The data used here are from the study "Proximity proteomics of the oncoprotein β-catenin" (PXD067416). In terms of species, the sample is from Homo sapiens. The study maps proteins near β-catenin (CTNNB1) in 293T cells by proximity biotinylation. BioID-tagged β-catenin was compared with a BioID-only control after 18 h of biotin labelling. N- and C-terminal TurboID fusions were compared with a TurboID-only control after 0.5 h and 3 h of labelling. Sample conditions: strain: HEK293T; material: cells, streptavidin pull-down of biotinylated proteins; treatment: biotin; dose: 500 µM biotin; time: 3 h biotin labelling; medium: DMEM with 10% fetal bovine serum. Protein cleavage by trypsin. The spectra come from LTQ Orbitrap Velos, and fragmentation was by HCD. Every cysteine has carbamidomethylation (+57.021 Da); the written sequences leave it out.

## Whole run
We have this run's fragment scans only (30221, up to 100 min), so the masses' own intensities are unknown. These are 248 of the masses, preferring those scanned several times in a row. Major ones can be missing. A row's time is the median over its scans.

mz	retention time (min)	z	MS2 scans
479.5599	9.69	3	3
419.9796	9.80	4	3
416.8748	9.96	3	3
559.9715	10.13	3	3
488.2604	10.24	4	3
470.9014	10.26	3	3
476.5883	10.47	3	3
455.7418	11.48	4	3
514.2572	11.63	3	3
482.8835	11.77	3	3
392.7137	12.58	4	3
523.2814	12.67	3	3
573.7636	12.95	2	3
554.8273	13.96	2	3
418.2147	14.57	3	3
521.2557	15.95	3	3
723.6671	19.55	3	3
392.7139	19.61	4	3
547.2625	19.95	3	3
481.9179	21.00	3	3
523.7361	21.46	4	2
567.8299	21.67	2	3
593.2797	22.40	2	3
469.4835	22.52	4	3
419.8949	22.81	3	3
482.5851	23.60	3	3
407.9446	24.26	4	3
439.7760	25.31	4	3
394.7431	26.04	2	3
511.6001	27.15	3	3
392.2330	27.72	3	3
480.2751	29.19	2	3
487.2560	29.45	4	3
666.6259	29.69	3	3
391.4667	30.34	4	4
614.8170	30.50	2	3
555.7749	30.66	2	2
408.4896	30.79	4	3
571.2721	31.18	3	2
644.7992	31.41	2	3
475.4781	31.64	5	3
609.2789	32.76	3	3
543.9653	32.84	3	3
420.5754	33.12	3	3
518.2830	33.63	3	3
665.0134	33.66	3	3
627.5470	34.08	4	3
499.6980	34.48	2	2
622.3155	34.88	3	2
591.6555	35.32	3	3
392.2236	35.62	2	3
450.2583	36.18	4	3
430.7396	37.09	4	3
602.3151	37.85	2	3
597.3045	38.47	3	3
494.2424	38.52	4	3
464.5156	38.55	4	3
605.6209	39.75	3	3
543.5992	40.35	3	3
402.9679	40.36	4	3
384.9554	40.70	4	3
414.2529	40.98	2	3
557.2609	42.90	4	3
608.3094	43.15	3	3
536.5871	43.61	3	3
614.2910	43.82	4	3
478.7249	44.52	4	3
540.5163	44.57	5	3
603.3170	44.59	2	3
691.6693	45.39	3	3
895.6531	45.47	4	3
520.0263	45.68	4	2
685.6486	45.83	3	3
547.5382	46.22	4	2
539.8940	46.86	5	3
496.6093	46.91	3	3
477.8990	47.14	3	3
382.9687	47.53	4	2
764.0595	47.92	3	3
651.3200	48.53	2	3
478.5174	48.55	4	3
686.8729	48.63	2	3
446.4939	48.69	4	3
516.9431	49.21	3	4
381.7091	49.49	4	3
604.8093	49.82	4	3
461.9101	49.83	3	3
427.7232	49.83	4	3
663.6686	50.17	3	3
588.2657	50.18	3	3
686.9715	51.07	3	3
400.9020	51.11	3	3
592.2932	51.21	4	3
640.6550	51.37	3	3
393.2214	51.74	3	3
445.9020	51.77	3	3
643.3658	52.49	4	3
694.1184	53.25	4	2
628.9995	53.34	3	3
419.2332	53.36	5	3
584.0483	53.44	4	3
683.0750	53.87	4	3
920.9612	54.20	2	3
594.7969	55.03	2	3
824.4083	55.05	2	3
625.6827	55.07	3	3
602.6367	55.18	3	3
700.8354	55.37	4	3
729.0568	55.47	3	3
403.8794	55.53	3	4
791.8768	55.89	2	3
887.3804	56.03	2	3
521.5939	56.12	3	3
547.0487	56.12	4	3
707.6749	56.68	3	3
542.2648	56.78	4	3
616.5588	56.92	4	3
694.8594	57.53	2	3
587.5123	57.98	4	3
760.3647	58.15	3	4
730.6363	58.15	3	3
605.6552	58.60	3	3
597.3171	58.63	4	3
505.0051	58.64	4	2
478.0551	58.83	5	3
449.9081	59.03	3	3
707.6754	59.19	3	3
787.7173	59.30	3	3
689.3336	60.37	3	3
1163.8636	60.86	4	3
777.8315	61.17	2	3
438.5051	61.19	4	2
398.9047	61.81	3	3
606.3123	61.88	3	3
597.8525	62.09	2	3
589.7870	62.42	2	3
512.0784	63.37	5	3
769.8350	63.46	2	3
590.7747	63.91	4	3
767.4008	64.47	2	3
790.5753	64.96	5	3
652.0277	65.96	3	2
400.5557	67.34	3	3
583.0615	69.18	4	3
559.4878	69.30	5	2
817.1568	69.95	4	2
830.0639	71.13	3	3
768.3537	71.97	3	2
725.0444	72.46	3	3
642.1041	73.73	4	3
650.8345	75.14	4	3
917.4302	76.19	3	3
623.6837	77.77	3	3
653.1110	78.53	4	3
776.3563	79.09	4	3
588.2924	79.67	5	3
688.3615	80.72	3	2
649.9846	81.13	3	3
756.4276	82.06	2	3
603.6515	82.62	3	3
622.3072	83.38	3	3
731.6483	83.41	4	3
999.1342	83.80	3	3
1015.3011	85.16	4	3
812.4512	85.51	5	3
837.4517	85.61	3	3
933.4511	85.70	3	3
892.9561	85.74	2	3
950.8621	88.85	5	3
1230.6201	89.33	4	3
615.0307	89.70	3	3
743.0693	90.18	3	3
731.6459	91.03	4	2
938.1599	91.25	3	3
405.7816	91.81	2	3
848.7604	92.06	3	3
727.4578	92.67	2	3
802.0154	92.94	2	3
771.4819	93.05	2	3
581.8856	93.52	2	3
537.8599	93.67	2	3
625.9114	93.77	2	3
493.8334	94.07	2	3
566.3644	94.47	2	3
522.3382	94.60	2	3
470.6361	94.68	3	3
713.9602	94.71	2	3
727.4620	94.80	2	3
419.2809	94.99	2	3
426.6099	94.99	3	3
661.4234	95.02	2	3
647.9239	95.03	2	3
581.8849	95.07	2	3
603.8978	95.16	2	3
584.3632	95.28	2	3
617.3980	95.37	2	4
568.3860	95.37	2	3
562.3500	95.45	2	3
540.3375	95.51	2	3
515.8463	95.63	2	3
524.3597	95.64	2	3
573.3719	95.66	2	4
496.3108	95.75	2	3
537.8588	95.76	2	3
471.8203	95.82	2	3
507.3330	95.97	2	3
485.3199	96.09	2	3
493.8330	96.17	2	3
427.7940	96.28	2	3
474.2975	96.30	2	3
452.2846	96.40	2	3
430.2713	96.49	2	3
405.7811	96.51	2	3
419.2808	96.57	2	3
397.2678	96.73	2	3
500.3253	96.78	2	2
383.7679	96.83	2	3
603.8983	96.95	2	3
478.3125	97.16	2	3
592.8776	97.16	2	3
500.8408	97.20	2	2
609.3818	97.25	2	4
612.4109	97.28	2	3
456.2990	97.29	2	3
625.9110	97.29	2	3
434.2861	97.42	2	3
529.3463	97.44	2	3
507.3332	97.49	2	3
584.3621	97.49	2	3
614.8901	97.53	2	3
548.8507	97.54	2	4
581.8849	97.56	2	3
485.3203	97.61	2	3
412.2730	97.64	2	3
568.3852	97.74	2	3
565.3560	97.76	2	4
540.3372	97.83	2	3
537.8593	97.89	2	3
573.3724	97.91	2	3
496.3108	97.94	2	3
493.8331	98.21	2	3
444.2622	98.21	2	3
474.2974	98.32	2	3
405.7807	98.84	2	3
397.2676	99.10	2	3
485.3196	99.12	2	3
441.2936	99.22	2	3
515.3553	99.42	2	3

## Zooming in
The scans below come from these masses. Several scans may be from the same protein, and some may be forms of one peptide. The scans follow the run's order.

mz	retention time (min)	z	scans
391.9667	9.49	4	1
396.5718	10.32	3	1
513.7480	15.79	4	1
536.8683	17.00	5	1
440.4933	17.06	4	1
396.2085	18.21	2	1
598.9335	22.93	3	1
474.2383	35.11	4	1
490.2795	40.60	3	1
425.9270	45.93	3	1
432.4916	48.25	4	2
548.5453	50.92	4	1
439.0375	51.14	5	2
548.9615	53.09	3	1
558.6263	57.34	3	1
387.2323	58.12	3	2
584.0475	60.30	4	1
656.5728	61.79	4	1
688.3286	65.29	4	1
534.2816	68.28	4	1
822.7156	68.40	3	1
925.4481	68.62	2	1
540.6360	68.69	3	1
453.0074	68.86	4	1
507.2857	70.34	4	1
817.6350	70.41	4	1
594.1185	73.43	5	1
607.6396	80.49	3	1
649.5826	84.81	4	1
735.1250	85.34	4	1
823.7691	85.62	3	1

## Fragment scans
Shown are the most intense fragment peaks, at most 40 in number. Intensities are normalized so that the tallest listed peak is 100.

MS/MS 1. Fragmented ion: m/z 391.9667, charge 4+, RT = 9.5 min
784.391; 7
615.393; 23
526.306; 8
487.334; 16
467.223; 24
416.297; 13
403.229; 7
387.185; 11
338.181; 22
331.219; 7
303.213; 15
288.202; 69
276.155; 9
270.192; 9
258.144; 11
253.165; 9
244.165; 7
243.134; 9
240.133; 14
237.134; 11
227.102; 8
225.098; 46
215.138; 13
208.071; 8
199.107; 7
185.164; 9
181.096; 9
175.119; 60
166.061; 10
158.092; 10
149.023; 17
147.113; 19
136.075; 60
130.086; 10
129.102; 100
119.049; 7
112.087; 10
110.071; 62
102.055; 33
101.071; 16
Peak labels: 175.12 -> y1 +R; 303.21 -> y2 +K; 416.30 -> y3 +L; 487.33 -> y4 +A; 615.39 -> y5 +Q; 225.10 -> b2 +SH; 338.18 -> b3 +L; 467.22 -> b4 +E; 158.09 -> y1-NH3; 387.19 -> internal EEK; 101.07 -> Imm-Q; 102.06 -> Imm-E; 110.07 -> Imm-H; 112.09 -> Imm-R-NH3
Assignment: SHLEPEEKQALKR, near certain
Protein: HIRA-interacting protein 3 (HIRIP3, Q9BW71)

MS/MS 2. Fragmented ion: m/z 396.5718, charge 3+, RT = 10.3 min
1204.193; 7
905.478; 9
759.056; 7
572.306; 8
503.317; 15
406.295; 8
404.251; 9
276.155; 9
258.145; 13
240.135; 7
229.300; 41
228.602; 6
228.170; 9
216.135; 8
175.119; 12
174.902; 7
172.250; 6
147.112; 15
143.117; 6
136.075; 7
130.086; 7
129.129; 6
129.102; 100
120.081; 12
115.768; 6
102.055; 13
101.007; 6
Peak labels: 147.11 -> y1 +K; 276.16 -> y2 +E; 404.25 -> y3 +K; 503.32 -> y4 +V; 216.14 -> b2 +SK; 572.31 -> b6; 129.10 -> y1-H2O; 130.09 -> y1-NH3; 258.15 -> y2-H2O; 102.06 -> Imm-E
Assignment: SKGGIEIVKEK, near certain
Protein: Serine/threonine-protein kinase PRP4 homolog (PRP4K, Q13523)

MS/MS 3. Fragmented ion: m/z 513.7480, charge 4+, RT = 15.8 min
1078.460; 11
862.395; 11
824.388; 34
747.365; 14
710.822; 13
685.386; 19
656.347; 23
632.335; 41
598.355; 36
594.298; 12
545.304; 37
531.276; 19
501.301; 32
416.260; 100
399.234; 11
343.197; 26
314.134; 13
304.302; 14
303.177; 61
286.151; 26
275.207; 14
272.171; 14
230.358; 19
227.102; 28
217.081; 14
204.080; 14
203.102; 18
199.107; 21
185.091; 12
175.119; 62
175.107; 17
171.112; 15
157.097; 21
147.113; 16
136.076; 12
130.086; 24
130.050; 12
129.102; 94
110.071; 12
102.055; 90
Peak labels: 175.12 -> y1 +R; 303.18 -> y2 +Q; 416.26 -> y3 +L; 545.30 -> y4 +E; 632.34 -> y5 +S; 747.37 -> y6 +D; 862.40 -> y7 +D; 343.20 -> b3 +KVD; 531.28 -> b10++; 710.82 -> b13++ +EDD; 286.15 -> y2-NH3; 399.23 -> y3-NH3; 102.06 -> Imm-E; 110.07 -> Imm-H
Assignment: KVDHRAPGAEEDDSELQR, near certain
Protein: Nuclear cap-binding protein subunit 3 (NCBP3, Q53F19)

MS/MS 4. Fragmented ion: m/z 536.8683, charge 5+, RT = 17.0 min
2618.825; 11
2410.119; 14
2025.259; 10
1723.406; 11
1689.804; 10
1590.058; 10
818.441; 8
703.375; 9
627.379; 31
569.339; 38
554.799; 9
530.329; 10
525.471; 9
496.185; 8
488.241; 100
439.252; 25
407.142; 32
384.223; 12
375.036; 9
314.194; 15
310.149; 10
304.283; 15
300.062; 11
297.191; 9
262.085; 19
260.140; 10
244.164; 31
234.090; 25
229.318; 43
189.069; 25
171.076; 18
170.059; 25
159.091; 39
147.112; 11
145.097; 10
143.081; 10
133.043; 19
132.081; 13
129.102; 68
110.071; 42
Peak labels: 147.11 -> y1 +K; 244.16 -> y2 +P; 530.33 -> y5 +AKS; 627.38 -> y6 +P; 314.19 -> y6++; 262.09 -> b2 +CT; 129.10 -> y1-H2O; 133.04 -> a1; 234.09 -> a2; 297.19 -> internal PAK; 310.15 -> internal HTA; 384.22 -> internal PAKS; 110.07 -> Imm-H; 159.09 -> Imm-W
Assignment: CTWQLGRPASESPHHHTAPAKSPK, toss-up
Protein: Cystathionine beta-synthase (CBS, P35520), if the peptide is right

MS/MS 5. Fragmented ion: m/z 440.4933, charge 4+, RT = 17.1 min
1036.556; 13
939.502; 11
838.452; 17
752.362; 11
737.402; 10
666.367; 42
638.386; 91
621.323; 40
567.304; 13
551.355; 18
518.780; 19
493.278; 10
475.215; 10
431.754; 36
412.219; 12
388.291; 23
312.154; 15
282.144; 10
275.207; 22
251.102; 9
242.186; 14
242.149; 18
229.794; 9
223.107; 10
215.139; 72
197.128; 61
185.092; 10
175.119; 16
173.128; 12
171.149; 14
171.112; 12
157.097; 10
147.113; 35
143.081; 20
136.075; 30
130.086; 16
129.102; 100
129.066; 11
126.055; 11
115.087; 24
Peak labels: 175.12 -> y1 +R; 666.37 -> y5; 737.40 -> y6 +A; 838.45 -> y7 +T; 939.50 -> y8 +T; 1036.56 -> y9 +P; 518.78 -> y9++; 567.30 -> y10++ +P; 143.08 -> b2 +AA; 242.15 -> b3 +V; 115.09 -> a2; 282.14 -> internal SPP
Assignment: AAVVTSPPPTTAPHKER, near certain
Protein: Alpha-adducin (ADD1, P35611)

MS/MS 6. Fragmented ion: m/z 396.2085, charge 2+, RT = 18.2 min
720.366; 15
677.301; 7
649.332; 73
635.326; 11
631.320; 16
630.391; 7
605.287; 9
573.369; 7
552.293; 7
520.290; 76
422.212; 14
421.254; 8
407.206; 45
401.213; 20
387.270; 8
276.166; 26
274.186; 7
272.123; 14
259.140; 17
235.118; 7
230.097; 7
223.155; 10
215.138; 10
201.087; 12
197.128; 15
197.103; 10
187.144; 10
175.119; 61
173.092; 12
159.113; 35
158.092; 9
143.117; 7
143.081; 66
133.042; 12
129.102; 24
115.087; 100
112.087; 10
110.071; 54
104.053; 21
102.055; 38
Peak labels: 175.12 -> y1 +R; 276.17 -> y2 +T; 407.21 -> y3 +M; 520.29 -> y4 +L; 649.33 -> y5 +E; 720.37 -> y6 +A; 143.08 -> b2 +AA; 272.12 -> b3 +E; 158.09 -> y1-NH3; 259.14 -> y2-NH3; 631.32 -> y5-H2O; 115.09 -> a2; 173.09 -> internal AE-CO; 201.09 -> internal AE; 102.06 -> Imm-E; 104.05 -> Imm-M; 112.09 -> Imm-R-NH3
Assignment: AAELMTR, near certain
Protein: Afadin (AFDN, P55196)

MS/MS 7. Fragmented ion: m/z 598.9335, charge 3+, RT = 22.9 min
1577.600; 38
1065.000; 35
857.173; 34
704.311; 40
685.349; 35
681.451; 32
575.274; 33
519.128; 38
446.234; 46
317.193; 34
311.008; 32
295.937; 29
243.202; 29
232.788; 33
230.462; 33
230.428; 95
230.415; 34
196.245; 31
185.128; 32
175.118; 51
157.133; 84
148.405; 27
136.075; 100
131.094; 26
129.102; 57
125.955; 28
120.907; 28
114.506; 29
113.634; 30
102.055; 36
Peak labels: 175.12 -> y1 +R; 317.19 -> y3 +AA; 446.23 -> y4 +E; 575.27 -> y5 +E; 704.31 -> y6 +E; 185.13 -> b2 +IA; 157.13 -> a2; 102.06 -> Imm-E; 136.08 -> Imm-Y
Assignment: IAYQRNDDDEEEAAR, very likely
Protein: Caldesmon (CALD1, Q05682)

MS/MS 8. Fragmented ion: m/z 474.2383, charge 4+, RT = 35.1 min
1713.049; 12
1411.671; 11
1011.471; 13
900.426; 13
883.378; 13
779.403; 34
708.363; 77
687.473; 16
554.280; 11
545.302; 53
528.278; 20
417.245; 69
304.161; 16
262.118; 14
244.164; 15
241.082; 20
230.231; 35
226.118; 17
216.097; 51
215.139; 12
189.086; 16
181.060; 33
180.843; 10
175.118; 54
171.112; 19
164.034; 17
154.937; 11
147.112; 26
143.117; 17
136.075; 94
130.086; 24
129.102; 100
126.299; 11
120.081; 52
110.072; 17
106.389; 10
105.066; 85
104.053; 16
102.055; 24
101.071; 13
Peak labels: 175.12 -> y1 +R; 304.16 -> y2 +E; 417.25 -> y3 +L; 545.30 -> y4 +Q; 708.36 -> y5 +Y; 779.40 -> y6 +A; 216.10 -> b2 +SQ; 528.28 -> y4-NH3; 101.07 -> Imm-Q; 102.06 -> Imm-E; 136.08 -> Imm-Y
Assignment: SQEELREDKAYQLER, near certain
Protein: Afadin (AFDN, P55196)

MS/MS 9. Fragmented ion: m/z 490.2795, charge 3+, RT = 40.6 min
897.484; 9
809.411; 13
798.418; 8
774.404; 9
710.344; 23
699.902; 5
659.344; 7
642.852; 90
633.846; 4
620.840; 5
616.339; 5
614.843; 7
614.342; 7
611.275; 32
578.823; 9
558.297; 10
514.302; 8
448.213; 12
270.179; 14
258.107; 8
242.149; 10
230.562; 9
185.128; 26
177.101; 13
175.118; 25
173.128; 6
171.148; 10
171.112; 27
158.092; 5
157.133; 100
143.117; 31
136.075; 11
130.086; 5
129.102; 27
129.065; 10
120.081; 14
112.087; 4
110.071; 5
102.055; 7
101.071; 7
Peak labels: 175.12 -> y1 +R; 558.30 -> y5; 659.34 -> y6 +T; 514.30 -> y9++ +IVR; 578.82 -> y10++ +E; 614.34 -> y11++ +A; 642.85 -> y12++ +G; 185.13 -> b2 +AL; 242.15 -> b3 +G; 158.09 -> y1-NH3; 798.42 -> y7-NH3; 897.48 -> y8-NH3; 633.85 -> y12-H2O++; 157.13 -> a2; 101.07 -> internal GA-CO; 129.07 -> internal GA; 143.12 -> internal LG-CO; 171.11 -> internal LG; 258.11 -> internal GAE; 102.06 -> Imm-E; 112.09 -> Imm-R-NH3; 614.84 -> y11++ iso1
Assignment: ALGAEIVRTPTNAR, near certain
Protein: Cystathionine beta-synthase (CBS, P35520)

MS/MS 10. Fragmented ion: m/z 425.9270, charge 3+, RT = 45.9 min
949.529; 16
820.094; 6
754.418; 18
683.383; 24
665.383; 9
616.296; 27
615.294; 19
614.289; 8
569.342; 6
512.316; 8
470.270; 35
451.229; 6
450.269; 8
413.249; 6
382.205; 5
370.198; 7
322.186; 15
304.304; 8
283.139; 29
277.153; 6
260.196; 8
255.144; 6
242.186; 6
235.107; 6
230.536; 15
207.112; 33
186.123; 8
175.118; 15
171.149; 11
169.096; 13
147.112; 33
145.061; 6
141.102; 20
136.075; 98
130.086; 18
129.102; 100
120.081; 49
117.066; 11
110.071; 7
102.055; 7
Peak labels: nothing assigned
Assignment: not identified

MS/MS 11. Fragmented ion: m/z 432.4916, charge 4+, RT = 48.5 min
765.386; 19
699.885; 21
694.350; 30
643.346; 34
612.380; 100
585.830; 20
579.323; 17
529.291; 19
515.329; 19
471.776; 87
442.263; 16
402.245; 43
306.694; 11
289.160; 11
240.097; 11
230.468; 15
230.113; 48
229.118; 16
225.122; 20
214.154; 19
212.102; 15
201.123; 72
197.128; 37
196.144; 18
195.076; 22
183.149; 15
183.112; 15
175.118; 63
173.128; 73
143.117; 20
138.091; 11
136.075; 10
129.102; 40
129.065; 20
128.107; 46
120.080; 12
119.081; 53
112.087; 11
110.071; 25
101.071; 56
Peak labels: 175.12 -> y1 +R; 471.78 -> y8++; 529.29 -> y9++ +D; 585.83 -> y10++ +L; 643.35 -> y11++ +D; 699.89 -> y12++ +L; 201.12 -> b2 +VT; 442.26 -> b4 +QL; 183.11 -> b2-H2O; 173.13 -> a2; 101.07 -> Imm-Q; 112.09 -> Imm-R-NH3
Assignment: VTQLDLDGPKELSRR, near certain
Protein: 28 kDa heat- and acid-stable phosphoprotein (PDAP1, Q13442)

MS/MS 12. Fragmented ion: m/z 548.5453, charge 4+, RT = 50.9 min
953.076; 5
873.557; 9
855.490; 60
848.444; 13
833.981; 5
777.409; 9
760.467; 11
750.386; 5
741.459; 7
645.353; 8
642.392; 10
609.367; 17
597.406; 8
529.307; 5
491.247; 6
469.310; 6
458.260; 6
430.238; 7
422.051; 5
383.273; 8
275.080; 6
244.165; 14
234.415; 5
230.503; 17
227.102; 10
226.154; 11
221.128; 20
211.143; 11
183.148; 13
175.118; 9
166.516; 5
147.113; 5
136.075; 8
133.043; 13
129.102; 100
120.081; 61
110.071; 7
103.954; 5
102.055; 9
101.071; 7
Peak labels: 147.11 -> y1 +K; 244.17 -> y2 +P; 469.31 -> y4 +PK; 597.41 -> y5 +K; 760.47 -> y6 +Y; 873.56 -> y7 +I; 458.26 -> b4; 129.10 -> y1-H2O; 226.15 -> y2-H2O; 102.06 -> Imm-E; 120.08 -> Imm-F; 133.04 -> Imm-C(cam); 136.08 -> Imm-Y
Assignment: SKELDNFCNPIIYKPKPK, very likely
Protein: Heat shock 70 kDa protein 4L (HSPA4L, O95757)

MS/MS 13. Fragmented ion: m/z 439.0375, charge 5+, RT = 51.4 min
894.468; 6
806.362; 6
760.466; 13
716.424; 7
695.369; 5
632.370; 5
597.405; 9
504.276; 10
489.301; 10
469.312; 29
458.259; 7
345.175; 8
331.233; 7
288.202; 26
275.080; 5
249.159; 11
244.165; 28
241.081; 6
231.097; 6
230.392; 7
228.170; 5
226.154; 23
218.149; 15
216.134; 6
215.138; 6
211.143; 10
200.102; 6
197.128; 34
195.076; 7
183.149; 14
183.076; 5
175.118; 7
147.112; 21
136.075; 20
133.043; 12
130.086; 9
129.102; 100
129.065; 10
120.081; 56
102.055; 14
Same neutral mass as scan 12, at another charge and at about the same time. Shared peaks include scan 12's b4, y1, y2, y4, y5 and y6.
Peak labels: 147.11 -> y1 +K; 244.17 -> y2 +P; 469.31 -> y4 +PK; 597.41 -> y5 +K; 760.47 -> y6 +Y; 216.13 -> b2 +SK; 345.18 -> b3 +E; 458.26 -> b4 +L; 129.10 -> y1-H2O; 130.09 -> y1-NH3; 226.15 -> y2-H2O; 102.06 -> Imm-E; 120.08 -> Imm-F; 133.04 -> Imm-C(cam); 136.08 -> Imm-Y
Assignment: SKELDNFCNPIIYKPKPK, very likely
Protein: Heat shock 70 kDa protein 4L (HSPA4L, O95757)

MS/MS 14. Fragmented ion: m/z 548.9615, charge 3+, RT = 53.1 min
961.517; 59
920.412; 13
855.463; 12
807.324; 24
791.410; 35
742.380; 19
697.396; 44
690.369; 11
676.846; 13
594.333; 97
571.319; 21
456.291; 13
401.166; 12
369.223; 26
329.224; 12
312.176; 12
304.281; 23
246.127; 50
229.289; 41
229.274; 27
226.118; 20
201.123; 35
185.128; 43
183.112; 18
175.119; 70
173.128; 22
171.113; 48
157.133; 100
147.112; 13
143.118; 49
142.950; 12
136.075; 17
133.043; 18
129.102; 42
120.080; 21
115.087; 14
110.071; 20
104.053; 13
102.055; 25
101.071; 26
Peak labels: 175.12 -> y1 +R; 312.18 -> y2 +H; 690.37 -> y5 +SYK; 791.41 -> y6 +T; 961.52 -> y8 +GL; 185.13 -> b2 +AL; 157.13 -> a2; 401.17 -> internal IGDD; 110.07 -> Imm-H; 136.08 -> Imm-Y
Assignment: ALIGDDVGLTSYKHR, very likely
Protein: Nuclear cap-binding protein subunit 3 (NCBP3, Q53F19)

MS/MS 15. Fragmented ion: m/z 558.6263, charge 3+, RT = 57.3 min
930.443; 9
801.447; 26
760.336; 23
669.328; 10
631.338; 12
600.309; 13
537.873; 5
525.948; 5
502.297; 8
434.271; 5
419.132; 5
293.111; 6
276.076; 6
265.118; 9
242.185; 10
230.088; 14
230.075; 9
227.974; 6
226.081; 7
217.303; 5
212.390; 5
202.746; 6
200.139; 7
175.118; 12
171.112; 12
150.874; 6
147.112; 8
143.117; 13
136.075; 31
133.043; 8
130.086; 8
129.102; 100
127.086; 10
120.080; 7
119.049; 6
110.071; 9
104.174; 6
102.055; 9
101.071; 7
Peak labels: 147.11 -> y1 +K; 502.30 -> y4 +NQI; 631.34 -> y5 +E; 801.45 -> y7 +GL; 600.31 -> b5; 760.34 -> b6 +C; 930.44 -> b8 +IG; 129.10 -> y1-H2O; 130.09 -> y1-NH3; 242.19 -> y2-H2O; 200.14 -> a2; 101.07 -> Imm-Q; 102.06 -> Imm-E; 133.04 -> Imm-C(cam)
Assignment: NLRSECIGLENQIK, near certain
Protein: HAUS augmin-like complex subunit 6 (HAUS6, Q7Z4H7)

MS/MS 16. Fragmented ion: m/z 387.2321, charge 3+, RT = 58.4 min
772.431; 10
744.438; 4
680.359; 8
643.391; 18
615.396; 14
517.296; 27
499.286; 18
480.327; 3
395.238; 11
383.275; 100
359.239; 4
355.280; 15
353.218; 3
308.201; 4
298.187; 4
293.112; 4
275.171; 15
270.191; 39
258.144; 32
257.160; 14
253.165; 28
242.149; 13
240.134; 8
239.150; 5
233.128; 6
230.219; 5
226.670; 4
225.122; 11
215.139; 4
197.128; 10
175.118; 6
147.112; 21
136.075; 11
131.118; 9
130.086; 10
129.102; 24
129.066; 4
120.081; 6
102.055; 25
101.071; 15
Peak labels: 147.11 -> y1 +K; 275.17 -> y2 +Q; 517.30 -> y4 +EL; 680.36 -> y5 +Y; 270.19 -> b2 +IR; 383.28 -> b3 +L; 480.33 -> b4 +P; 643.39 -> b5 +Y; 772.43 -> b6 +E; 129.10 -> y1-H2O; 130.09 -> y1-NH3; 257.16 -> y2-H2O; 258.14 -> y2-NH3; 499.29 -> y4-H2O; 253.17 -> b2-NH3; 355.28 -> a3; 615.40 -> a5; 744.44 -> a6; 242.15 -> internal LQ; 293.11 -> internal YE; 101.07 -> Imm-Q; 102.06 -> Imm-E; 136.08 -> Imm-Y
Assignment: IRLPYELQK, near certain
Protein: Heat shock 70 kDa protein 4L (HSPA4L, O95757)

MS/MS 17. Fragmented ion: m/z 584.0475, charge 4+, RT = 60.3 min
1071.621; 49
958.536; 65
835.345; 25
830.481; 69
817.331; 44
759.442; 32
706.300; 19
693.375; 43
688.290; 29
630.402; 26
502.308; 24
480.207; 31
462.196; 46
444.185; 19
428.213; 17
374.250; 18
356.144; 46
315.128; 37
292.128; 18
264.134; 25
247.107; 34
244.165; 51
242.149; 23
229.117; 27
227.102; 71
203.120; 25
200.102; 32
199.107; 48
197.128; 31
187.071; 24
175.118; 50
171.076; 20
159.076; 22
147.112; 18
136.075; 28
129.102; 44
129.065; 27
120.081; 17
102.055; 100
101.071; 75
Peak labels: 175.12 -> y1 +R; 374.25 -> y3 +KA; 502.31 -> y4 +Q; 630.40 -> y5 +K; 759.44 -> y6 +E; 830.48 -> y7 +A; 958.54 -> y8 +Q; 1071.62 -> y9 +L; 693.38 -> y12++ +DAQ; 292.13 -> b2 +QY; 480.21 -> b4 +TS; 706.30 -> b6 +PE; 835.35 -> b7 +E; 462.20 -> b4-H2O; 688.29 -> b6-H2O; 817.33 -> b7-H2O; 101.07 -> a1; 264.13 -> a2; 159.08 -> internal DA-CO; 187.07 -> internal DA; 199.11 -> internal PE-CO; 200.10 -> internal AQ; 227.10 -> internal PE; 229.12 -> internal ID; 242.15 -> internal QL; 315.13 -> internal DAQ; 356.14 -> internal PEE; 428.21 -> internal IDAQ; 102.06 -> Imm-E; 136.08 -> Imm-Y
Assignment: QYTSPEEIDAQLQAEKQKAR, near certain
Protein: 28 kDa heat- and acid-stable phosphoprotein (PDAP1, Q13442)

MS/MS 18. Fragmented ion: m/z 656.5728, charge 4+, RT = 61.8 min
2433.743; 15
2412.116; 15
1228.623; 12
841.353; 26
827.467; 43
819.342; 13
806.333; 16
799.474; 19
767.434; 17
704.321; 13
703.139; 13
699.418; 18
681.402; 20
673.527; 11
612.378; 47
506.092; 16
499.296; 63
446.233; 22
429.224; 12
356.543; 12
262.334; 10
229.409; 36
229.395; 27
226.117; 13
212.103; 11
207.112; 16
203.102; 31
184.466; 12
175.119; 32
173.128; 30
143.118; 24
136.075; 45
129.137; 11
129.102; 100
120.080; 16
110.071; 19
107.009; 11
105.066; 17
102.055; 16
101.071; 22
Peak labels: 175.12 -> y1 +R; 446.23 -> y4 +EAA; 704.32 -> y6 +EE; 819.34 -> y7 +D; 841.35 -> y14++; 499.30 -> b5; 612.38 -> b6 +L; 699.42 -> b7 +S; 827.47 -> b8 +Q; 681.40 -> b7-H2O; 799.47 -> a8; 101.07 -> Imm-Q; 102.06 -> Imm-E; 136.08 -> Imm-Y
Assignment: RSLAALSQIAYQRNDDDEEEAAR picked at isotope +2, very likely
Protein: a variant or close relative of Caldesmon (CALD1, Q05682)

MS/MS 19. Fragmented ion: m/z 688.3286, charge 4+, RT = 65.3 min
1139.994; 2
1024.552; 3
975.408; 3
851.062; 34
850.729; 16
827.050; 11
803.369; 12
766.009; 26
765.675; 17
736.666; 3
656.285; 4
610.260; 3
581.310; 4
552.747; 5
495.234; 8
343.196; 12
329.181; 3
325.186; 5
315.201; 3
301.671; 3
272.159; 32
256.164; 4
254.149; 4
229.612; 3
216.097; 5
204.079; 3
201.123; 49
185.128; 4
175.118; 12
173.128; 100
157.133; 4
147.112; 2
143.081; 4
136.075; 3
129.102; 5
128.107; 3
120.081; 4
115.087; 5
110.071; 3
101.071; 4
Peak labels: 175.12 -> y1 +R; 301.67 -> y5++; 495.23 -> y8++ +EEE; 552.75 -> y9++ +D; 610.26 -> y10++ +D; 656.29 -> y16+++; 736.67 -> y18+++ +QI; 765.68 -> y19+++ +S; 803.37 -> y20+++ +L; 827.05 -> y21+++ +A; 850.73 -> y22+++ +A; 201.12 -> b2 +SL; 272.16 -> b3 +A; 343.20 -> b4 +A; 975.41 -> y16-NH3++; 254.15 -> b3-H2O; 325.19 -> b4-H2O; 173.13 -> a2; 315.20 -> a4; 115.09 -> internal AA-CO; 143.08 -> internal AA; 157.13 -> internal LA-CO; 185.13 -> internal LA; 216.10 -> internal SQ; 256.16 -> internal LAA; 329.18 -> internal LSQ; 101.07 -> Imm-Q; 136.08 -> Imm-Y; 766.01 -> y19+++ iso1; 851.06 -> y22+++ iso1
Assignment: SLAALSQIAYQRNDDDEEEAARER, very likely
Protein: a variant or close relative of Caldesmon (CALD1, Q05682)

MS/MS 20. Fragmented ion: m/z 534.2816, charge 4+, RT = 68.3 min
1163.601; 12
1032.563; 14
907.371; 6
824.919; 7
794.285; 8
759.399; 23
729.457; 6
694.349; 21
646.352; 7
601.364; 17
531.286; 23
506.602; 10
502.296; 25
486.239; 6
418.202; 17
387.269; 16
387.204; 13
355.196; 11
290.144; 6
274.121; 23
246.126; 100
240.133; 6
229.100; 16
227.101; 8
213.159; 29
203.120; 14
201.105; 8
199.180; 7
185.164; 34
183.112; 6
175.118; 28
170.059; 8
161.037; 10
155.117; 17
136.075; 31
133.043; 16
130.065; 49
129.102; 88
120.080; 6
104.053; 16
Peak labels: 175.12 -> y1 +R; 387.27 -> y3 +VL; 502.30 -> y4 +D; 601.36 -> y5 +V; 729.46 -> y6 +K; 1032.56 -> y9 +SSE; 1163.60 -> y10 +M; 646.35 -> y11++ +K; 759.40 -> y13++ +PE; 506.60 -> y13+++; 824.92 -> y14++ +M; 274.12 -> b2 +CI; 387.20 -> b3 +I; 133.04 -> a1; 246.13 -> a2; 185.16 -> internal IV-CO; 201.11 -> internal MP-CO; 213.16 -> internal IV; 227.10 -> internal PE; 229.10 -> internal MP; 355.20 -> internal PEK; 486.24 -> internal MPEK; 104.05 -> Imm-M
Assignment: CIIVMPEKMSSEKVDVLR, near certain
Protein: Cystathionine beta-synthase (CBS, P35520)

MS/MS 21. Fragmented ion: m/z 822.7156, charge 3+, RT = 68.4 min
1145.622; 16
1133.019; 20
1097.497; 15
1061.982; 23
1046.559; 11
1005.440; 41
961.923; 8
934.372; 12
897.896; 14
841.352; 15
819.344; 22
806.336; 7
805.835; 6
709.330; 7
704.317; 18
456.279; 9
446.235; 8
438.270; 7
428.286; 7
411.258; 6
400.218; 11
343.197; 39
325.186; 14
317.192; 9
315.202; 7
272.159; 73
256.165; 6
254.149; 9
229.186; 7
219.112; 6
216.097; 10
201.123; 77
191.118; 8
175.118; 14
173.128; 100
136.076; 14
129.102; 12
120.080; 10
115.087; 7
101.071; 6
Peak labels: 175.12 -> y1 +R; 317.19 -> y3 +AA; 446.24 -> y4 +E; 704.32 -> y6 +EE; 819.34 -> y7 +D; 934.37 -> y8 +D; 805.84 -> y13++; 841.35 -> y14++ +A; 897.90 -> y15++ +I; 961.92 -> y16++ +Q; 1005.44 -> y17++ +S; 1061.98 -> y18++ +L; 1097.50 -> y19++ +A; 1133.02 -> y20++ +A; 201.12 -> b2 +SL; 272.16 -> b3 +A; 343.20 -> b4 +A; 456.28 -> b5 +L; 254.15 -> b3-H2O; 325.19 -> b4-H2O; 438.27 -> b5-H2O; 173.13 -> a2; 315.20 -> a4; 428.29 -> a5; 216.10 -> internal SQ; 256.17 -> internal LAA; 400.22 -> internal ALSQ; 101.07 -> Imm-Q; 136.08 -> Imm-Y; 806.34 -> y13++ iso1
Assignment: SLAALSQIAYQRNDDDEEEAAR picked at isotope +1, near certain
Protein: a variant or close relative of Caldesmon (CALD1, Q05682)

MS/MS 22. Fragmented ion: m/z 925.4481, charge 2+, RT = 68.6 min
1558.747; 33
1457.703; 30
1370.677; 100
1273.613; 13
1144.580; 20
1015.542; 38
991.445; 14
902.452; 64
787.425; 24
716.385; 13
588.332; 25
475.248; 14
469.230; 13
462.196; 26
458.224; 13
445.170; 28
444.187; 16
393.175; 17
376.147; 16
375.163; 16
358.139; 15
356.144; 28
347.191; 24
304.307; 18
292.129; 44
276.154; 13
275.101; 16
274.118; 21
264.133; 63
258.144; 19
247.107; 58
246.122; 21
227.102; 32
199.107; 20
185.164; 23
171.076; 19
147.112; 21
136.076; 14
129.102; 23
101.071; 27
Compared with scan 17, the neutral mass is about 483.28 Da lighter. Shared peaks include scan 17's b2. Shifted by that mass: scan 17's y8 to 475.25 (y4 here), y9 to 588.33 (y5 here).
Peak labels: 147.11 -> y1 +K; 276.15 -> y2 +E; 347.19 -> y3 +A; 475.25 -> y4 +Q; 588.33 -> y5 +L; 716.39 -> y6 +Q; 787.43 -> y7 +A; 902.45 -> y8 +D; 1015.54 -> y9 +I; 1144.58 -> y10 +E; 1273.61 -> y11 +E; 1370.68 -> y12 +P; 1457.70 -> y13 +S; 1558.75 -> y14 +T; 292.13 -> b2 +QY; 393.18 -> b3 +T; 129.10 -> y1-H2O; 258.14 -> y2-H2O; 458.22 -> y4-NH3; 274.12 -> b2-H2O; 275.10 -> b2-NH3; 375.16 -> b3-H2O; 376.15 -> b3-NH3; 462.20 -> b4-H2O; 101.07 -> a1; 264.13 -> a2; 199.11 -> internal PE-CO; 227.10 -> internal PE; 356.14 -> internal PEE; 469.23 -> internal PEEI; 136.08 -> Imm-Y
Assignment: QYTSPEEIDAQLQAEK, near certain
Protein: 28 kDa heat- and acid-stable phosphoprotein (PDAP1, Q13442)

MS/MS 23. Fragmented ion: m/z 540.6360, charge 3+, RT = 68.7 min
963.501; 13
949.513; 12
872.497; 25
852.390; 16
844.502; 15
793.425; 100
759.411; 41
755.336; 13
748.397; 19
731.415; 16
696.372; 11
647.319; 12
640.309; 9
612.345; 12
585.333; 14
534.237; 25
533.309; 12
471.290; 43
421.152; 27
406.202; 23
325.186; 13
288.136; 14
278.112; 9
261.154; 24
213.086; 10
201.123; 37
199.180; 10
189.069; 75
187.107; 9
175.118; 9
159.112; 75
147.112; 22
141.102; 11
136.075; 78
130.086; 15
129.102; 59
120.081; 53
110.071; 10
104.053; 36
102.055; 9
Peak labels: 147.11 -> y1 +K; 261.15 -> y2 +N; 471.29 -> y4 +PL; 585.33 -> y5 +N; 748.40 -> y6 +Y; 187.11 -> b2 +SV; 612.35 -> b6; 759.41 -> b7 +F; 872.50 -> b8 +L; 129.10 -> y1-H2O; 130.09 -> y1-NH3; 159.11 -> a2; 731.42 -> a7; 844.50 -> a8; 201.12 -> internal VT; 278.11 -> internal YN; 325.19 -> internal NPL; 120.08 -> Imm-F; 136.08 -> Imm-Y
Assignment: SVTRPAFLYNPLNK, near certain
Protein: UPF0690 protein C1orf52 (C1orf52, Q8N6N3)

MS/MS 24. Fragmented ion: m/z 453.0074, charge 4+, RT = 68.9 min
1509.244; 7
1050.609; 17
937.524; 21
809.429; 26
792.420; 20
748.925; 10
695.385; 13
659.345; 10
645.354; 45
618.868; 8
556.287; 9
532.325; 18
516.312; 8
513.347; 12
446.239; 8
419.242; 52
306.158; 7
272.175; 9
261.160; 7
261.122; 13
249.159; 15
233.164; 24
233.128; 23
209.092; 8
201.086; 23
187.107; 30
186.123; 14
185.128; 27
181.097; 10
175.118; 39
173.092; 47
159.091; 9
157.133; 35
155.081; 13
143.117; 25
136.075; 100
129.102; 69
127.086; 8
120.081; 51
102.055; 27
Peak labels: 175.12 -> y1 +R; 306.16 -> y2 +M; 419.24 -> y3 +L; 532.33 -> y4 +I; 695.39 -> y5 +Y; 809.43 -> y6 +N; 937.52 -> y7 +K; 1050.61 -> y8 +I; 185.13 -> b2 +LA; 157.13 -> a2; 173.09 -> internal AE-CO; 186.12 -> internal GK; 201.09 -> internal AE; 233.13 -> internal PY-CO; 261.12 -> internal PY; 446.24 -> internal PYGK; 102.06 -> Imm-E; 136.08 -> Imm-Y
Assignment: LAEPYGKIKNYILMR, near certain
Protein: Matrin-3 (MATR3, P43243)

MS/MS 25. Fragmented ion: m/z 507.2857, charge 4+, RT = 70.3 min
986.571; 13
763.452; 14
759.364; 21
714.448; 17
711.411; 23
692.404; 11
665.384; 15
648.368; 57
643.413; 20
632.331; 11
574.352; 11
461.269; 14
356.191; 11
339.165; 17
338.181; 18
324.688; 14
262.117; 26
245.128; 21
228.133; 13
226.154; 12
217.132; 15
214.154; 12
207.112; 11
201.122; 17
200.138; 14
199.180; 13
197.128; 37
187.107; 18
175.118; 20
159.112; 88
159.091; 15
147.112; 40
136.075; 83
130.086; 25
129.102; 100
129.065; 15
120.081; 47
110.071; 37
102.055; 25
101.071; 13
Peak labels: 147.11 -> y1 +K; 461.27 -> y4 +SNL; 574.35 -> y5 +I; 711.41 -> y6 +H; 986.57 -> y8 +FK; 665.38 -> y11++ +PFV; 356.19 -> b3 +QIN; 129.10 -> y1-H2O; 130.09 -> y1-NH3; 338.18 -> b3-H2O; 339.17 -> b3-NH3; 101.07 -> a1; 214.15 -> a2; 110.07 -> Imm-H; 120.08 -> Imm-F
Assignment: QININNPFVFKHISNLK, very likely
Protein: Cleavage and polyadenylation specificity factor subunit 3 (CPSF3, Q9UKF6)

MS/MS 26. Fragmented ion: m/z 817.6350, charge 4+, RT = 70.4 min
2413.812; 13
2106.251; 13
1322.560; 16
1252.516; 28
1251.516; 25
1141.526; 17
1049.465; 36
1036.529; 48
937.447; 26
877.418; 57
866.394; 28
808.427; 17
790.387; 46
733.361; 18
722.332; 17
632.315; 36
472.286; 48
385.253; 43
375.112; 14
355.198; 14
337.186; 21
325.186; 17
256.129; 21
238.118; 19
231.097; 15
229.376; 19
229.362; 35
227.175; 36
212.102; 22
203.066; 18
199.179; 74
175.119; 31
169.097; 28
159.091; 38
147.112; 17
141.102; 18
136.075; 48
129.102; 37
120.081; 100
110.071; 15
Peak labels: 175.12 -> y1 +R; 385.25 -> y3 +PL; 472.29 -> y4 +S; 632.32 -> y5 +C; 733.36 -> y6 +T; 790.39 -> y7 +G; 877.42 -> y8 +S; 1049.47 -> y10 +GD; 1251.52 -> y12 +SD; 1322.56 -> y13 +A; 808.43 -> b7; 937.45 -> b8 +E; 1036.53 -> b9 +V; 141.10 -> internal PA-CO; 169.10 -> internal PA; 203.07 -> internal SD; 238.12 -> internal PAS-H2O; 256.13 -> internal PAS; 355.20 -> internal VPAS; 375.11 -> internal SDGD; 120.08 -> Imm-F; 136.08 -> Imm-Y; 1252.52 -> y12 iso1
Assignment: SKKYSDVEVPASVTGYSFASDGDSGTCSPLR, very likely
Protein: Alpha-adducin (ADD1, P35611)

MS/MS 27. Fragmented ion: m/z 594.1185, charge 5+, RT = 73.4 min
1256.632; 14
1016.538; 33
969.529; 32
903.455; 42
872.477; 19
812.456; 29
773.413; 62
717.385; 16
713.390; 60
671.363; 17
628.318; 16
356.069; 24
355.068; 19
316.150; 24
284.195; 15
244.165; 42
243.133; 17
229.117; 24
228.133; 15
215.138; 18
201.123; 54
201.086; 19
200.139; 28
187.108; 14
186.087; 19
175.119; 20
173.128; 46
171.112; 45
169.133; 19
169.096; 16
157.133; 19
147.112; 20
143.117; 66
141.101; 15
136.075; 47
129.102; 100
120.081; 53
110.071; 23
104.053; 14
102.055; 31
Peak labels: 175.12 -> y1 +R; 671.36 -> y13++; 628.32 -> b11++; 157.13 -> a2; 102.06 -> Imm-E
Assignment: ALKEQREEAAEVASLDVANIISGSGRPR, toss-up
Protein: HIRA-interacting protein 3 (HIRIP3, Q9BW71), if the peptide is right

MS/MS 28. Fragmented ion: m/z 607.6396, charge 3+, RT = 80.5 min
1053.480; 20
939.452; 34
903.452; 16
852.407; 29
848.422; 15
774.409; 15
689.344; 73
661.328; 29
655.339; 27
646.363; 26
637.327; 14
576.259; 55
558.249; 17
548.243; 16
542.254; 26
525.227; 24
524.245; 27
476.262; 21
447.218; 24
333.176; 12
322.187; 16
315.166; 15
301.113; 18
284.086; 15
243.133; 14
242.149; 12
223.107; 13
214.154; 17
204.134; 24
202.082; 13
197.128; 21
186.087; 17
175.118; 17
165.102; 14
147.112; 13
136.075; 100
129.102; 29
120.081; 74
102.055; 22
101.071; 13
Peak labels: 147.11 -> y1 +K; 204.13 -> y2 +G; 333.18 -> y3 +E; 447.22 -> y4 +N; 576.26 -> y5 +E; 689.34 -> y6 +I; 852.41 -> y7 +Y; 1053.48 -> y9 +NS; 242.15 -> b2 +QL; 542.25 -> b5 +GQD; 655.34 -> b6 +L; 129.10 -> y1-H2O; 315.17 -> y3-H2O; 558.25 -> y5-H2O; 524.25 -> b5-H2O; 525.23 -> b5-NH3; 637.33 -> b6-H2O; 101.07 -> a1; 214.15 -> a2; 186.09 -> internal GQ; 202.08 -> internal NS; 243.13 -> internal IE; 301.11 -> internal GQD; 102.06 -> Imm-E; 136.08 -> Imm-Y
Assignment: QLGQDLLNSYIENEGK, near certain
Protein: Heat shock 70 kDa protein 4L (HSPA4L, O95757)

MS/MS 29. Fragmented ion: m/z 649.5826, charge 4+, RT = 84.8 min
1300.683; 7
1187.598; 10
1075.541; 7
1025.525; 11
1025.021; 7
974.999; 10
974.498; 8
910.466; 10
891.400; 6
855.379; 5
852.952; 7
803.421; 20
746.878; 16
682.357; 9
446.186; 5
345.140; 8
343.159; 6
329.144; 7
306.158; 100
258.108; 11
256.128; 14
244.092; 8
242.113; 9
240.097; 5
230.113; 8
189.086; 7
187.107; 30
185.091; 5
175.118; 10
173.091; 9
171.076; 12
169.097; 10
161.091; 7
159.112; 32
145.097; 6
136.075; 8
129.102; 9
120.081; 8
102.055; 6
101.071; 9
Peak labels: 175.12 -> y1 +R; 306.16 -> y2 +M; 682.36 -> y11++; 746.88 -> y12++ +E; 803.42 -> y13++ +I; 852.95 -> y14++ +V; 910.47 -> y15++ +D; 974.50 -> y16++ +Q; 1025.02 -> y17++ +T; 1075.54 -> y18++ +T; 187.11 -> b2 +VS; 891.40 -> b9; 169.10 -> b2-H2O; 256.13 -> b3-H2O; 159.11 -> a2; 145.10 -> internal TA-CO; 161.09 -> internal ST-CO; 171.08 -> internal ST-H2O; 173.09 -> internal TA; 189.09 -> internal ST; 230.11 -> internal TQ; 244.09 -> internal QD; 343.16 -> internal QDV; 345.14 -> internal TQD; 446.19 -> internal TTQD; 101.07 -> Imm-Q; 102.06 -> Imm-E; 120.08 -> Imm-F; 975.00 -> y16++ iso1; 1025.53 -> y17++ iso1
Assignment: VSSTATTQDVIETLAEKFRPDMR, near certain
Protein: Afadin (AFDN, P55196)

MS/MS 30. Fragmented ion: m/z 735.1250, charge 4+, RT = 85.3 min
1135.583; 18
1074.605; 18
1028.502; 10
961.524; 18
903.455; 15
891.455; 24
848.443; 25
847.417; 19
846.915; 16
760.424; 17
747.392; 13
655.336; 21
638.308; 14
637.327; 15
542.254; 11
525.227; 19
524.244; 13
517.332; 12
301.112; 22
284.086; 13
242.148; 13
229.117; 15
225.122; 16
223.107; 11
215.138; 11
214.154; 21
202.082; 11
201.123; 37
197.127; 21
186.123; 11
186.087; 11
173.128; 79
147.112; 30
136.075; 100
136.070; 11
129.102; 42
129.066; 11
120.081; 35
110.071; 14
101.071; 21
Compared with scan 28, this peptide measures about 1116.57 Da heavier. Shared peaks include that scan's b2, b5, b6 and y1.
Peak labels: 147.11 -> y1 +K; 517.33 -> y4 +KLE; 891.46 -> y7 +MQD; 1135.58 -> y9 +MI; 846.92 -> y14++; 903.46 -> y15++ +I; 1028.50 -> y17++ +SY; 242.15 -> b2 +QL; 542.25 -> b5 +GQD; 655.34 -> b6 +L; 129.10 -> y1-H2O; 225.12 -> b2-NH3; 524.24 -> b5-H2O; 525.23 -> b5-NH3; 637.33 -> b6-H2O; 638.31 -> b6-NH3; 101.07 -> a1; 214.15 -> a2; 186.09 -> internal GQ; 186.12 -> internal GK; 201.12 -> internal DL-CO; 202.08 -> internal NS; 229.12 -> internal DL; 301.11 -> internal GQD; 136.08 -> Imm-Y; 847.42 -> y14++ iso1
Assignment: QLGQDLLNSYIENEGKMIMQDKLEK, very likely
Protein: Heat shock 70 kDa protein 4L (HSPA4L, O95757)

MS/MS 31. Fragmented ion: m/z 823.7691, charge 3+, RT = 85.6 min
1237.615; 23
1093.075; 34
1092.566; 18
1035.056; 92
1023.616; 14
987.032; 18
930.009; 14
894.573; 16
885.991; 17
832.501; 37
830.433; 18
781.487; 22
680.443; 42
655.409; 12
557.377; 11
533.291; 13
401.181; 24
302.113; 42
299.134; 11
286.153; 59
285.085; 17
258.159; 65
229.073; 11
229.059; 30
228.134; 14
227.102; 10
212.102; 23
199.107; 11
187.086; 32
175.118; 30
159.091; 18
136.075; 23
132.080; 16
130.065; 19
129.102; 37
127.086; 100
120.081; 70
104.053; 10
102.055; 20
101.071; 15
Peak labels: 175.12 -> y1 +R; 557.38 -> y5; 832.50 -> y7 +QF; 885.99 -> y15++; 1035.06 -> y18++ +PNS; 1092.57 -> y19++ +D; 286.15 -> b2 +VW; 401.18 -> b3 +D; 258.16 -> a2; 299.13 -> internal PNS; 101.07 -> Imm-Q; 120.08 -> Imm-F; 159.09 -> Imm-W; 1093.08 -> y19++ iso1
Assignment: VWDPNSPLTDRQIDQFLVVAR, very likely
Protein: Metastasis-associated protein MTA3 (MTA3, Q9BTC8)

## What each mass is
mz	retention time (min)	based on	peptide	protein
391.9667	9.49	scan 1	SHLEPEEKQALKR	HIRIP3
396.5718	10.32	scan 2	SKGGIEIVKEK	PRP4K
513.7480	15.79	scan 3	KVDHRAPGAEEDDSELQR	NCBP3
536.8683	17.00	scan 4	CTWQLGRPASESPHHHTAPAKSPK (uncertain)	CBS, if the peptide is right
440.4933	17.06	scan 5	AAVVTSPPPTTAPHKER	ADD1
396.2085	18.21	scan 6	AAELMTR	AFDN
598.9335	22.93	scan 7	IAYQRNDDDEEEAAR	CALD1
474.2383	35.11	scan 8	SQEELREDKAYQLER	AFDN
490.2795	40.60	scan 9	ALGAEIVRTPTNAR	CBS
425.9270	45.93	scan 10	unlabelled	-
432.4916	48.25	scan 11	VTQLDLDGPKELSRR	PDAP1
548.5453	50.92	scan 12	SKELDNFCNPIIYKPKPK	HSPA4L
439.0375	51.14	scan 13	SKELDNFCNPIIYKPKPK	HSPA4L
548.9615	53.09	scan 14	ALIGDDVGLTSYKHR	NCBP3
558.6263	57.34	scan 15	NLRSECIGLENQIK	HAUS6
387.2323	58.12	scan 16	IRLPYELQK	HSPA4L
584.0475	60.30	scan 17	QYTSPEEIDAQLQAEKQKAR	PDAP1
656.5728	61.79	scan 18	RSLAALSQIAYQRNDDDEEEAAR picked at isotope +2	a variant or close relative of CALD1
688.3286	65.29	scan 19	SLAALSQIAYQRNDDDEEEAARER	a variant or close relative of CALD1
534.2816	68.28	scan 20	CIIVMPEKMSSEKVDVLR	CBS
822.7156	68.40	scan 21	SLAALSQIAYQRNDDDEEEAAR picked at isotope +1	a variant or close relative of CALD1
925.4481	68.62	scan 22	QYTSPEEIDAQLQAEK	PDAP1
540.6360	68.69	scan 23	SVTRPAFLYNPLNK	C1orf52
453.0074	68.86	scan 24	LAEPYGKIKNYILMR	MATR3
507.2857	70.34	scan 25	QININNPFVFKHISNLK	CPSF3
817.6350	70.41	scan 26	SKKYSDVEVPASVTGYSFASDGDSGTCSPLR	ADD1
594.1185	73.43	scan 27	ALKEQREEAAEVASLDVANIISGSGRPR (uncertain)	HIRIP3, if the peptide is right
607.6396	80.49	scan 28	QLGQDLLNSYIENEGK	HSPA4L
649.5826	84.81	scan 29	VSSTATTQDVIETLAEKFRPDMR	AFDN
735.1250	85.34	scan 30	QLGQDLLNSYIENEGKMIMQDKLEK	HSPA4L
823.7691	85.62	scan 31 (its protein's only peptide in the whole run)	VWDPNSPLTDRQIDQFLVVAR	MTA3 (rests on one peptide)

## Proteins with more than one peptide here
- Scans 3 and 14: 2 peptides of Nuclear cap-binding protein subunit 3 (NCBP3, Q53F19). These scans cover residues 317-331 and 562-579 of its 620 residues.
- Scans 5 and 26: 2 peptides of Alpha-adducin (ADD1, P35611). These scans cover residues 7-23 and 404-434 of its 737 residues.
- Scans 6, 8 and 29: 3 peptides of Afadin (AFDN, P55196). These scans cover residues 62-84, 1074-1080 and 1275-1289 of its 1824 residues.
- Scans 7, 18, 19 and 21: 4 peptides of Caldesmon (CALD1, Q05682) or of its close relatives.
- Scans 9 and 20: 2 peptides of Cystathionine beta-synthase (CBS, P35520). These scans cover residues 165-196 of its 551 residues. Scan 4 may belong here too.
- Scans 11, 17 and 22: 3 peptides of 28 kDa heat- and acid-stable phosphoprotein (PDAP1, Q13442). These scans cover residues 16-35 and 96-110 of its 181 residues.
- Scans 12, 13, 16, 28 and 30: 4 peptides of Heat shock 70 kDa protein 4L (HSPA4L, O95757). These scans cover residues 85-93, 591-615 and 775-792 of its 839 residues.